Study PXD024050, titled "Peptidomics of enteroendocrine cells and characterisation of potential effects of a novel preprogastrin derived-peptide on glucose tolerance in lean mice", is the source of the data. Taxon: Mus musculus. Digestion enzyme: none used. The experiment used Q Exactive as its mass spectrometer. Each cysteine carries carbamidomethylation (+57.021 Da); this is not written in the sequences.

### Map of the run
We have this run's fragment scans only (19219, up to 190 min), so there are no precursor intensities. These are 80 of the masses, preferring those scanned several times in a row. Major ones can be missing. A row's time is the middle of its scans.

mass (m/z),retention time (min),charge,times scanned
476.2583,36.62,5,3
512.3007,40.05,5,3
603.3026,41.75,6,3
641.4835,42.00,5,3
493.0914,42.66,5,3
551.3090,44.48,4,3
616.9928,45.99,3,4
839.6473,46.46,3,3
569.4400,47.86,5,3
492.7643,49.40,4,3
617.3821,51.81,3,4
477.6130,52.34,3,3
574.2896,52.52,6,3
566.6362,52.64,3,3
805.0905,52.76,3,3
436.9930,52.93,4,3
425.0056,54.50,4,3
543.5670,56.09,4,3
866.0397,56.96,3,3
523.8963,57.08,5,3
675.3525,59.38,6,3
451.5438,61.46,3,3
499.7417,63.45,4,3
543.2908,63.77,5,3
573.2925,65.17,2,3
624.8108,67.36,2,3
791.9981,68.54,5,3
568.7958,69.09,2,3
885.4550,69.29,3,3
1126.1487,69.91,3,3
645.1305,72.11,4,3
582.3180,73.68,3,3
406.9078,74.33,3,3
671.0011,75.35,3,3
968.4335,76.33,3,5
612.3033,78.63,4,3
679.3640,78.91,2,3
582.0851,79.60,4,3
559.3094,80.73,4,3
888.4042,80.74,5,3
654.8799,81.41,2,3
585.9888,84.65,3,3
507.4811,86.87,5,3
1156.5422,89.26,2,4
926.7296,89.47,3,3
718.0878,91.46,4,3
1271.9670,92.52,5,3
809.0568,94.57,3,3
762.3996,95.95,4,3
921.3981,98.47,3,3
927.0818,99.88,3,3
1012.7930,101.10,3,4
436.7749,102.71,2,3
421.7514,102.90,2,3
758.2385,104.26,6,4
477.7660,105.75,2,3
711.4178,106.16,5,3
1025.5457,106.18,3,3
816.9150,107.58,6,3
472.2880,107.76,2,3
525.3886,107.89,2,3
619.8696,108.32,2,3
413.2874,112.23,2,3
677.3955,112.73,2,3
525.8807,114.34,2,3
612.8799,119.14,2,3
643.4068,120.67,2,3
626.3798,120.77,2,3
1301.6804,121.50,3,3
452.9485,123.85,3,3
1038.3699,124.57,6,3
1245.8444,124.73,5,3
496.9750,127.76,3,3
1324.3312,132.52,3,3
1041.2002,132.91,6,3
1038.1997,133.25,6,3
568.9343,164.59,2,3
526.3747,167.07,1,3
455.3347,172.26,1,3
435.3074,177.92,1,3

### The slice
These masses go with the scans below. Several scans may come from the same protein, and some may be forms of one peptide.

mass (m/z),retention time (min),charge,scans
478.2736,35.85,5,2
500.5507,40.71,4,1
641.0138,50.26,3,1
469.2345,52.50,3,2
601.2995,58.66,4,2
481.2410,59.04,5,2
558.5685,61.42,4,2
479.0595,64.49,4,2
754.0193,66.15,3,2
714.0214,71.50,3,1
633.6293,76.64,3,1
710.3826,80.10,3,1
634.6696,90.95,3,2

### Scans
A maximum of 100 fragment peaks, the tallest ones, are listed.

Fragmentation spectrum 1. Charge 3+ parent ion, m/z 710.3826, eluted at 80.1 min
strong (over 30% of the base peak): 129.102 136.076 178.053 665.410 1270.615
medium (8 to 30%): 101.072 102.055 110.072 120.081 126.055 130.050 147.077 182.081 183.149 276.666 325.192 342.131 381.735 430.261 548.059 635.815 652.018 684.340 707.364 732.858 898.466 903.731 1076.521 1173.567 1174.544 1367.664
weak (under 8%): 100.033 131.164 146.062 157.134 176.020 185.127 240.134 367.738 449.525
Call: ARNLPLPPPPPPRGGDLMAY [0.90]
Protein: Heterogeneous nuclear ribonucleoprotein K (Hnrnpk, P61979)
Ion assignments: b6 = 665.410; imm(Y) = 136.076; y12 = 1270.615; y1 = 182.081; y13 = 1367.664; b7(2+) = 381.735; y11 = 1173.567; y10 = 1076.521; y13(2+) = 684.340; b5(2+) = 276.666; y14(2+) = 732.858; b8(2+) = 430.261; y12(2+) = 635.815

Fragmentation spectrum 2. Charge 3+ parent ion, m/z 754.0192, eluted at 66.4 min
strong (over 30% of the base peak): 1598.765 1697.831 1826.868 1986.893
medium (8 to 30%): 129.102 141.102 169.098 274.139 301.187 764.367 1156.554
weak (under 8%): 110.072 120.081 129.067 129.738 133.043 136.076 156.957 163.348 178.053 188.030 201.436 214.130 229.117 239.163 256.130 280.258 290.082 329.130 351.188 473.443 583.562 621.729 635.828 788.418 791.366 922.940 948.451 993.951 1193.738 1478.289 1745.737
Call: GRHPHDIIDDINSGAVECPAS [0.90]
Protein: Large ribosomal subunit protein uL11 (Rpl12, P35979)
Ion assignments: b15 = 1598.765; b16 = 1697.831; b17 = 1826.868; b18 = 1986.893; y3 = 274.139; internal PA = 169.098; b14(2+) = 764.367; b10 = 1156.554; internal PA-CO = 141.102; imm(C(cam)) = 133.043; internal DI = 229.117; imm(H) = 110.072; b15-NH3(2+) = 791.366; y3-H2O = 256.130; b2 = 214.130; b3 = 351.188; internal CPA = 329.130; internal EC = 290.082; internal GA = 129.067; b18(2+) = 993.951

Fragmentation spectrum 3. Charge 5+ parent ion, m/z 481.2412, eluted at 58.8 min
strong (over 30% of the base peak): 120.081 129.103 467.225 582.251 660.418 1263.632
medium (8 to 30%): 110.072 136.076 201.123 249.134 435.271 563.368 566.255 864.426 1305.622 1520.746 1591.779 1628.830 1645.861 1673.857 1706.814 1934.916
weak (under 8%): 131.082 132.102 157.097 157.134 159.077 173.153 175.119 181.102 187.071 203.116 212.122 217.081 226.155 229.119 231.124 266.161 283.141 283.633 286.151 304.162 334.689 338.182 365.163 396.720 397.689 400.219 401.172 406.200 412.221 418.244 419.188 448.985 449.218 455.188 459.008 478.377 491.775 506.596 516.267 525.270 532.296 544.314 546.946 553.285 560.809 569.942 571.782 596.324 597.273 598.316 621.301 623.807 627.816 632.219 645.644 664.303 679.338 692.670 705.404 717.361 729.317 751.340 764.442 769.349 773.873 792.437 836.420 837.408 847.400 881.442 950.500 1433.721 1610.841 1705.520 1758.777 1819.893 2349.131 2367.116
Call: KHTTDLDASKIRSGYFDERY [0.99]
Protein: Creatine kinase U-type, mitochondrial (Ckmt1, P30275)
Ion assignments: imm(F) = 120.081; y3 = 467.225; y4 = 582.251; y10 = 1305.622; y13 = 1591.779; y14 = 1706.814; imm(Y) = 136.076; b8-H2O = 864.426; b2-NH3 = 249.134; a15 = 1645.861; y16 = 1934.916; y12 = 1520.746; b5-NH3 = 566.255; b15 = 1673.857; internal DL-CO = 201.123; imm(H) = 110.072; y2 = 338.182; y11(2+) = 717.361; y15 = 1819.893; y3-H2O = 449.218; internal DL = 229.119; b7(2+) = 406.200; internal AS = 159.077; y5 = 729.317; y11 = 1433.721; b2 = 266.161; internal ER = 286.151; b5-NH3(2+) = 283.633; internal TD = 217.081; internal AS-CO = 131.082; b5-H2O(2+) = 283.141; b7-NH3(2+) = 397.689; internal DA = 187.071; internal HTTD = 455.188; y16(3+) = 645.644; y5(2+) = 365.163
Looks chimeric with: SQRYESLKGVDPKFLR (4+, m/z 481.52): y1 = 175.119; y3 = 435.271; y4 = 563.368; y5 = 660.418; b5 = 664.303; b6 = 751.340; b11 = 1263.632

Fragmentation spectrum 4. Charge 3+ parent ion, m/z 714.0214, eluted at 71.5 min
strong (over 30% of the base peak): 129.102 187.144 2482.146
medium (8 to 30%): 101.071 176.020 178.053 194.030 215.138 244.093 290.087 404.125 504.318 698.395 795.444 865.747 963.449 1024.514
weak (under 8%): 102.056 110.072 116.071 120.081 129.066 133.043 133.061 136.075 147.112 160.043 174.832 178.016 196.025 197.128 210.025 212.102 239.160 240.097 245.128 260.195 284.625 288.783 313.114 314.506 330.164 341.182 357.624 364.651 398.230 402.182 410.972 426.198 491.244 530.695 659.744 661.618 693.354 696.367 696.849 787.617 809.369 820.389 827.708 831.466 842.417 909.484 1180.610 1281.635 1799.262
Call: TLDQCIQTGVDNPGHPFIK [0.99]
Protein: Creatine kinase U-type, mitochondrial (Ckmt1, P30275) (or a close relative)
Ion assignments: a2 = 187.144; y1-H2O = 129.102; y4 = 504.318; y7 = 795.444; y9 = 1024.514; b2 = 215.138; y17(2+) = 963.449; internal DQ = 244.093; imm(Q) = 101.071; y6 = 698.395; imm(F) = 120.081; y11 = 1180.610; y8 = 909.484; y12 = 1281.635; internal VDNP = 426.198; internal QCI = 402.182; b3 = 330.164; internal PF = 245.128; y2 = 260.195; y13-NH3(2+) = 696.849; imm(C(cam)) = 133.043; y1 = 147.112; imm(H) = 110.072; y7(2+) = 398.230; y13-H2O(2+) = 696.367; y6-NH3(2+) = 341.182; b2-H2O = 197.128; internal NP = 212.102

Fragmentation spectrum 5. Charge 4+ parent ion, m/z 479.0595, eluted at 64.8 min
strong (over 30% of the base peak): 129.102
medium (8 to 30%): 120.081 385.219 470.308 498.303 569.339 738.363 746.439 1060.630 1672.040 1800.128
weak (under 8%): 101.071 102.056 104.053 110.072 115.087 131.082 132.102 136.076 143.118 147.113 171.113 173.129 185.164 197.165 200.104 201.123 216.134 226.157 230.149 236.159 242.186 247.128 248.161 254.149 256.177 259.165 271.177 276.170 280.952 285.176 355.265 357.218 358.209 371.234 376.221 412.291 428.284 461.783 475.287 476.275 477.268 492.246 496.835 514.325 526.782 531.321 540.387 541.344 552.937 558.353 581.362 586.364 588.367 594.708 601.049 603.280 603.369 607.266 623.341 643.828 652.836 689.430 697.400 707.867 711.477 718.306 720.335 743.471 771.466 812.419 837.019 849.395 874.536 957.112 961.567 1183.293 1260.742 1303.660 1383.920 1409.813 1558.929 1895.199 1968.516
Call: IKLGLKSLVSKGTLVQTK [0.99]
Protein: Histone H1.4 (H1-4, P43274) (or a close relative)
Ion assignments: y1-H2O = 129.102; y16 = 1672.040; y17 = 1800.128; y7 = 746.439; y10 = 1060.630; imm(Q) = 101.071; y15 = 1558.929; y12 = 1260.742; y9 = 961.567; prec(2+) = 957.112; y5 = 588.367; y2 = 248.161; y1 = 147.113; b2 = 242.186; y4 = 475.287; y8 = 874.536; y3-H2O = 358.209; y3 = 376.221; b4 = 412.291; y15-NH3(2+) = 771.466; y2-H2O = 230.149; b3 = 355.265; internal KSLV = 428.284

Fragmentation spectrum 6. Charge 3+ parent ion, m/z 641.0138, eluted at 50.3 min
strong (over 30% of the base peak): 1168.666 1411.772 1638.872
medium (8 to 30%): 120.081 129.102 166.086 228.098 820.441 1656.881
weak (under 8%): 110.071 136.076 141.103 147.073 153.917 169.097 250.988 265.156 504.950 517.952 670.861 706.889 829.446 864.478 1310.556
Call: RLQKRGTGGVDTAATGSVF [0.90]
Protein: Creatine kinase U-type, mitochondrial (Ckmt1, P30275)
Ion assignments: b17-H2O = 1638.872; b14 = 1411.772; b11 = 1168.666; imm(F) = 120.081; b17 = 1656.881; y1 = 166.086; b17-NH3(2+) = 820.441; y2 = 265.156; b13(2+) = 670.861

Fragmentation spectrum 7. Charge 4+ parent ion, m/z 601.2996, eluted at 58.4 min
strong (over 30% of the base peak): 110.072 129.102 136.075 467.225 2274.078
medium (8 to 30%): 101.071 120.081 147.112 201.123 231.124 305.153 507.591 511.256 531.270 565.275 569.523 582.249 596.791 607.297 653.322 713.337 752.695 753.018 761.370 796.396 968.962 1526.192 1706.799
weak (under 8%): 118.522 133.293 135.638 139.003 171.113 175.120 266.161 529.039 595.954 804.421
The same neutral mass as scan 3, at another charge and at about the same time. The peaks in common include scan 3's b2, y3, y4 and y14.
Call: KHTTDLDASKIRSGYFDERY [0.90]
Protein: Creatine kinase U-type, mitochondrial (Ckmt1, P30275)
Ion assignments: imm(H) = 110.072; y19 = 2274.078; y3 = 467.225; imm(Y) = 136.075; imm(F) = 120.081; y14 = 1706.799; y13(2+) = 796.396; y13(3+) = 531.270; prec-H2O(4+) = 596.791; y4 = 582.249; b5-H2O = 565.275; y15(3+) = 607.297; y10(2+) = 653.322; y12(3+) = 507.591; b2 = 266.161

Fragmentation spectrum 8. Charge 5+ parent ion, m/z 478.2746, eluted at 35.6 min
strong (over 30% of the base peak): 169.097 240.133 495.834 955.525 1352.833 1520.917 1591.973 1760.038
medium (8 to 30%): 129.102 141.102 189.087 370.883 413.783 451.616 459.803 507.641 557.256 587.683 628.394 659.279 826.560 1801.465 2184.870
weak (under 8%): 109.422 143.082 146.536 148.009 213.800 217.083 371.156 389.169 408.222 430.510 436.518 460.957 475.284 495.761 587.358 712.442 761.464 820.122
Call: SETAPAAPAAPAPAEKTPVKKKAR [0.90]
Protein: Histone H1.4 (H1-4, P43274)
Ion assignments: y17 = 1760.038; y12 = 1352.833; internal AP = 169.097; y14 = 1520.917; y15 = 1591.973; internal APA = 240.133; internal AP-CO = 141.102; y14(3+) = 507.641; y7 = 826.560; y12(3+) = 451.616; y11(2+) = 628.394; a2 = 189.087; y7(2+) = 413.783; b6 = 557.256; y13(2+) = 712.442; y17(3+) = 587.358; b4-H2O = 371.156; b4 = 389.169; internal PAAPA = 408.222; internal AA = 143.082; b2 = 217.083

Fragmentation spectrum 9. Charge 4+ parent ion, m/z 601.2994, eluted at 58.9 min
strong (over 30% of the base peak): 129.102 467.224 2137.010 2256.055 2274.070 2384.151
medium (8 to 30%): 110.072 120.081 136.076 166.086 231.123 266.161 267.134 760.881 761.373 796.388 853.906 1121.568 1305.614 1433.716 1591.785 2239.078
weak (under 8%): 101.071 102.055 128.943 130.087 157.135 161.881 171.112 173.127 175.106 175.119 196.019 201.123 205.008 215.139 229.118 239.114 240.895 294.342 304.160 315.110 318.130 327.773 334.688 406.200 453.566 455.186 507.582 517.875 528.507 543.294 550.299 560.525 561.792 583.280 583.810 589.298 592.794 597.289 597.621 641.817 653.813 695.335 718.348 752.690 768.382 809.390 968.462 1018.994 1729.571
Same precursor as scan 7. Recurring here: that scan's b2, y3, y12(3+), y13(2+) and y19.
Call: KHTTDLDASKIRSGYFDERY [0.90]
Protein: Creatine kinase U-type, mitochondrial (Ckmt1, P30275)
Ion assignments: y19 = 2274.070; y19-H2O = 2256.055; y18 = 2137.010; y3 = 467.224; y10 = 1305.614; y13 = 1591.785; imm(H) = 110.072; imm(F) = 120.081; y11 = 1433.716; y12(2+) = 760.881; y14(2+) = 853.906; y13(2+) = 796.388; imm(Y) = 136.076; b2 = 266.161; internal HT = 239.114; b5 = 583.280; b7(2+) = 406.200; internal HTTD = 455.186; internal DL-CO = 201.123; internal DL = 229.118; internal TTD = 318.130; imm(E) = 102.055; y12(3+) = 507.582; b3-H2O(2+) = 175.106

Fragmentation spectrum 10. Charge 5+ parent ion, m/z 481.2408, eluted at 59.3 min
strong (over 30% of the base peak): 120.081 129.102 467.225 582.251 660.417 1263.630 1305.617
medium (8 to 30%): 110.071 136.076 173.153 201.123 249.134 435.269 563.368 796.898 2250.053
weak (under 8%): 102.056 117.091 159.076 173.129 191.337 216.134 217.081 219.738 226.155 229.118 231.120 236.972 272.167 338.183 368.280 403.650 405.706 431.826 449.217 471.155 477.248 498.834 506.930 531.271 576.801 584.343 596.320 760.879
Same neutral mass as scan 9, at another charge and at about the same time. Recurring here: that scan's y3, y10 and y12(2+).
Call: KHTTDLDASKIRSGYFDERY [0.90]
Protein: Creatine kinase U-type, mitochondrial (Ckmt1, P30275)
Ion assignments: imm(F) = 120.081; y3 = 467.225; y4 = 582.251; y10 = 1305.617; imm(Y) = 136.076; b2-NH3 = 249.134; imm(H) = 110.071; internal DL-CO = 201.123; y13(3+) = 531.271; y2 = 338.183; imm(E) = 102.056; y12(2+) = 760.879; internal DL = 229.118; y3-H2O = 449.217; internal AS = 159.076; internal TD = 217.081; internal SK = 216.134

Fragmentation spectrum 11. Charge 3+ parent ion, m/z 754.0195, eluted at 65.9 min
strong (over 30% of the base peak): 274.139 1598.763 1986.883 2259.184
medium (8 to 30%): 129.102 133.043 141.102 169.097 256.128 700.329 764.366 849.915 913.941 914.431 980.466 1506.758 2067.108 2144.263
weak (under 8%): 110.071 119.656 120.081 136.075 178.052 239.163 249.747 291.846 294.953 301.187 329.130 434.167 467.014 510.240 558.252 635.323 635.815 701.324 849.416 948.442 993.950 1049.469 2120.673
Same precursor as scan 2. Recurring here: that scan's b14(2+), b15, b18, b18(2+) and y3.
Call: GRHPHDIIDDINSGAVECPAS [0.90]
Protein: Large ribosomal subunit protein uL11 (Rpl12, P35979)
Ion assignments: b15 = 1598.763; b18 = 1986.883; y3 = 274.139; internal PA = 169.097; b17(2+) = 913.941; imm(C(cam)) = 133.043; b14(2+) = 764.366; y3-H2O = 256.128; b6 = 700.329; internal PA-CO = 141.102; b11(2+) = 635.323; b16(2+) = 849.416; y4 = 434.167; imm(H) = 110.071; b18(2+) = 993.950

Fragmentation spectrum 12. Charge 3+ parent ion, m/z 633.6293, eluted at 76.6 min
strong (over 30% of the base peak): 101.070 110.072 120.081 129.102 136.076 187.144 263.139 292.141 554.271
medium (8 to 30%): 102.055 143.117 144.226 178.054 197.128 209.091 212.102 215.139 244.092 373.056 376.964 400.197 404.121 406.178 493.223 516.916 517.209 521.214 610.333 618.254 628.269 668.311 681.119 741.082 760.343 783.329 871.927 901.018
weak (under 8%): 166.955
Compared with scan 4, this peptide measures about 241.18 Da lighter. The peaks in common include that scan's b2. Moved by the same mass: that scan's y4 to 263.139 (y2 here), y7 to 554.271 (y5 here), y8 to 668.311 (y6 here).
Call: TLDQCIQTGVDNPGHPF [0.90]
Protein: Creatine kinase U-type, mitochondrial (Ckmt1, P30275) (or a close relative)
Ion assignments: a2 = 187.144; y5 = 554.271; imm(H) = 110.072; internal PGH = 292.141; imm(Q) = 101.070; imm(F) = 120.081; y2 = 263.139; b5 = 618.254; b2 = 215.139; internal NP = 212.102; y6 = 668.311; y3 = 400.197; internal DQ = 244.092; internal LDQC = 517.209; internal DQC = 404.121; b2-H2O = 197.128

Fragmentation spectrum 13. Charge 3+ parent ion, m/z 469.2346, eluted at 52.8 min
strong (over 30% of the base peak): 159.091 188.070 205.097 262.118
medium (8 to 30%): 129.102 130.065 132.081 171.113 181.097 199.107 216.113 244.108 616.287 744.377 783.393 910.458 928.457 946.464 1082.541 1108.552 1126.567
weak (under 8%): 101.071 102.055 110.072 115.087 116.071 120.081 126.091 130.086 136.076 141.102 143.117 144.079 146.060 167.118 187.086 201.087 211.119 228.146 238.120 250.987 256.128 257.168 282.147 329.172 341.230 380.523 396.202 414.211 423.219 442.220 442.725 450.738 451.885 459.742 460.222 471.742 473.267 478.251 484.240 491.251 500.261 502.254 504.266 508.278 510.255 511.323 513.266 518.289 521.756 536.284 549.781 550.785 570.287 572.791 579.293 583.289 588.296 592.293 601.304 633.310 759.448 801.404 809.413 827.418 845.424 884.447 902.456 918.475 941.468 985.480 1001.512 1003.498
Call: ARLCDKTTPTGW [0.99]
Protein: Creatine kinase U-type, mitochondrial (Ckmt1, P30275)
Ion assignments: y1 = 205.097; imm(W) = 159.091; y2 = 262.118; b5 = 616.287; b10-H2O = 1126.567; y2-H2O = 244.108; b6 = 744.377; y1-H2O = 187.086; b11(2+) = 601.304; b11-H2O(2+) = 592.293; b2 = 228.146; b2-NH3 = 211.119; internal PTG = 256.128; b7 = 845.424; b10(2+) = 572.791; b7-H2O(2+) = 414.211; b7-H2O = 827.418; b9-H2O(2+) = 513.266; internal PTG-H2O = 238.120; a5 = 588.296; b7(2+) = 423.219; y4 = 460.222; b3 = 341.230

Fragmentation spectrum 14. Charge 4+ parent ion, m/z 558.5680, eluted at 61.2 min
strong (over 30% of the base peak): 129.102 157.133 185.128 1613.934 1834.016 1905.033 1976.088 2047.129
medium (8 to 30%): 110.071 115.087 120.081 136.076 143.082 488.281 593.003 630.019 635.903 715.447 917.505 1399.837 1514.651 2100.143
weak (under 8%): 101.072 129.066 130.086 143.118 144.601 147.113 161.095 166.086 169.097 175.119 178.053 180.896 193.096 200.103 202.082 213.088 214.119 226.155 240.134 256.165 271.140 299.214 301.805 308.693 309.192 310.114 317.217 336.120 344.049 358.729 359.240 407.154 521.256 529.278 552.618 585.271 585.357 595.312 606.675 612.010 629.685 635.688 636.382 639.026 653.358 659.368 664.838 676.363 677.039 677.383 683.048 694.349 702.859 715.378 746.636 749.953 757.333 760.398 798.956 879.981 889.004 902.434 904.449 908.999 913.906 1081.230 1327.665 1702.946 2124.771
Call: ALAAAGYDVEKNNSRIKLGLK [0.99]
Protein: Histone H1.4 (H1-4, P43274) (or a close relative)
Ion assignments: y19 = 2047.129; y18 = 1976.088; a2 = 157.133; y16 = 1834.016; y14 = 1613.934; y1-H2O = 129.102; b2 = 185.128; imm(Y) = 136.076; y12 = 1399.837; internal AA-CO = 115.087; internal AA = 143.082; y16(2+) = 917.505; y15(3+) = 593.003; y11(2+) = 635.903; b3 = 256.165; y13(2+) = 749.953; y17(3+) = 635.688; y16-NH3(2+) = 908.999; y16(3+) = 612.010; y19(3+) = 683.048; y15(2+) = 889.004; y18(3+) = 659.368; y14-NH3(2+) = 798.956; internal GYD = 336.120; internal AAG = 200.103; b4-H2O = 309.192; y1-NH3 = 130.086; internal AAA = 214.119; internal AGYD = 407.154; y1 = 147.113; internal AG = 129.066; internal NS = 202.082; internal AG-CO = 101.072; y3 = 317.217; internal AAAG = 271.140

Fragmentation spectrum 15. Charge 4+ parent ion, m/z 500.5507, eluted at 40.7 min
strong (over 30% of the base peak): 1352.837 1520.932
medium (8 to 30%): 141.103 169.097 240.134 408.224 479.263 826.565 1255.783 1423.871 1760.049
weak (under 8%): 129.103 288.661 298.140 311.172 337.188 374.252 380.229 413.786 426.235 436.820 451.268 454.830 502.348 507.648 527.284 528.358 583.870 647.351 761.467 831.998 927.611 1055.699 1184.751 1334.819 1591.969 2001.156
Compared with scan 8, the neutral mass is about 388.16 Da lighter. The peaks in common include that scan's y7, y7(2+), y12, y14, y14(3+), y15 and y17. Moved by the same mass: that scan's b6 to 169.097 (b2 here).
Call: PAAPAAPAPAEKTPVKKKAR [0.99]
Protein: Histone H1.4 (H1-4, P43274)
Ion assignments: y12 = 1352.837; y14 = 1520.932; b2 = 169.097; b6 = 479.263; b3 = 240.134; a2 = 141.103; y7 = 826.565; y11 = 1255.783; b5 = 408.224; y17 = 1760.049; y13 = 1423.871; y10 = 1184.751; y8 = 927.611; y15 = 1591.969; internal AAPA = 311.172; a6 = 451.268; internal PAE = 298.140; y3 = 374.252; y12-H2O = 1334.819; y4 = 502.348; b4 = 337.188; internal PAEK = 426.235; y16(2+) = 831.998; y14(3+) = 507.648; y7(2+) = 413.786; a5 = 380.229; internal PAEKT = 527.284; y9 = 1055.699; b8 = 647.351; y9(2+) = 528.358; y10-H2O(2+) = 583.870

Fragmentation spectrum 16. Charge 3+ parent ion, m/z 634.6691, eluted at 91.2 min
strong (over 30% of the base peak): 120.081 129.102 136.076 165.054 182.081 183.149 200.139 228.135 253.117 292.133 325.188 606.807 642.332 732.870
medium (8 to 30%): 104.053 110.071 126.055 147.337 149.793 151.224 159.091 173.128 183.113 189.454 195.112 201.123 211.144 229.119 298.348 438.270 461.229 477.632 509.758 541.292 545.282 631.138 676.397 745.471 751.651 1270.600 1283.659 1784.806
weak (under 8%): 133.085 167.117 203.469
Compared with scan 1, this peptide measures about 227.14 Da lighter. Shared peaks include scan 1's y1 and y14(2+). Shifted by that mass: that scan's b6 to 438.270 (b4 here).
Call: NLPLPPPPPPRGGDLMAY [0.90]
Protein: Heterogeneous nuclear ribonucleoprotein K (Hnrnpk, P61979)
Ion assignments: y1 = 182.081; imm(Y) = 136.076; a2 = 200.139; b3 = 325.188; b2 = 228.135; y2 = 253.117; internal LP-CO = 183.149; y14(2+) = 732.870; internal LP = 211.144; imm(M) = 104.053; internal PP = 195.112; internal DL = 229.119; internal DL-CO = 201.123; b4 = 438.270; internal PP-CO = 167.117

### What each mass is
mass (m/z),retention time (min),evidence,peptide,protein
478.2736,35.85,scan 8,SETAPAAPAAPAPAEKTPVKKKAR,H1-4
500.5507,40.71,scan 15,PAAPAAPAPAEKTPVKKKAR,H1-4
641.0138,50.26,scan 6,RLQKRGTGGVDTAATGSVF,Ckmt1
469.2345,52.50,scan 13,ARLCDKTTPTGW,Ckmt1
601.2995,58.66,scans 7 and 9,KHTTDLDASKIRSGYFDERY,Ckmt1
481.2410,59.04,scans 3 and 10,KHTTDLDASKIRSGYFDERY,Ckmt1
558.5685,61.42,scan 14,ALAAAGYDVEKNNSRIKLGLK,H1-4 (or a close relative)
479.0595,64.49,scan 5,IKLGLKSLVSKGTLVQTK,H1-4 (or a close relative)
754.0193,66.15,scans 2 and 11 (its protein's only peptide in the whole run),GRHPHDIIDDINSGAVECPAS,Rpl12 (rests on one peptide)
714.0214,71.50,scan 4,TLDQCIQTGVDNPGHPFIK,Ckmt1 (or a close relative)
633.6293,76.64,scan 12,TLDQCIQTGVDNPGHPF,Ckmt1 (or a close relative)
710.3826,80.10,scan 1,ARNLPLPPPPPPRGGDLMAY,Hnrnpk
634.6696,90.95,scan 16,NLPLPPPPPPRGGDLMAY,Hnrnpk

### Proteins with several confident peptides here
- Scans 1 and 16: 2 peptides of Heterogeneous nuclear ribonucleoprotein K (Hnrnpk, P61979). These scans cover residues 304-323 of its 463 residues.
- Scans 3, 4, 6, 7, 9, 10, 12 and 13: 5 peptides of Creatine kinase U-type, mitochondrial (Ckmt1, P30275). These scans cover residues 74-104, 140-159 and 350-368 of its 418 residues. 2 of the peptides could also come from a close relative.
- Scans 5, 8, 14 and 15: 4 peptides of Histone H1.4 (H1-4, P43274). These scans cover residues 2-25 and 65-97 of its 219 residues. 2 of the peptides could also come from a close relative.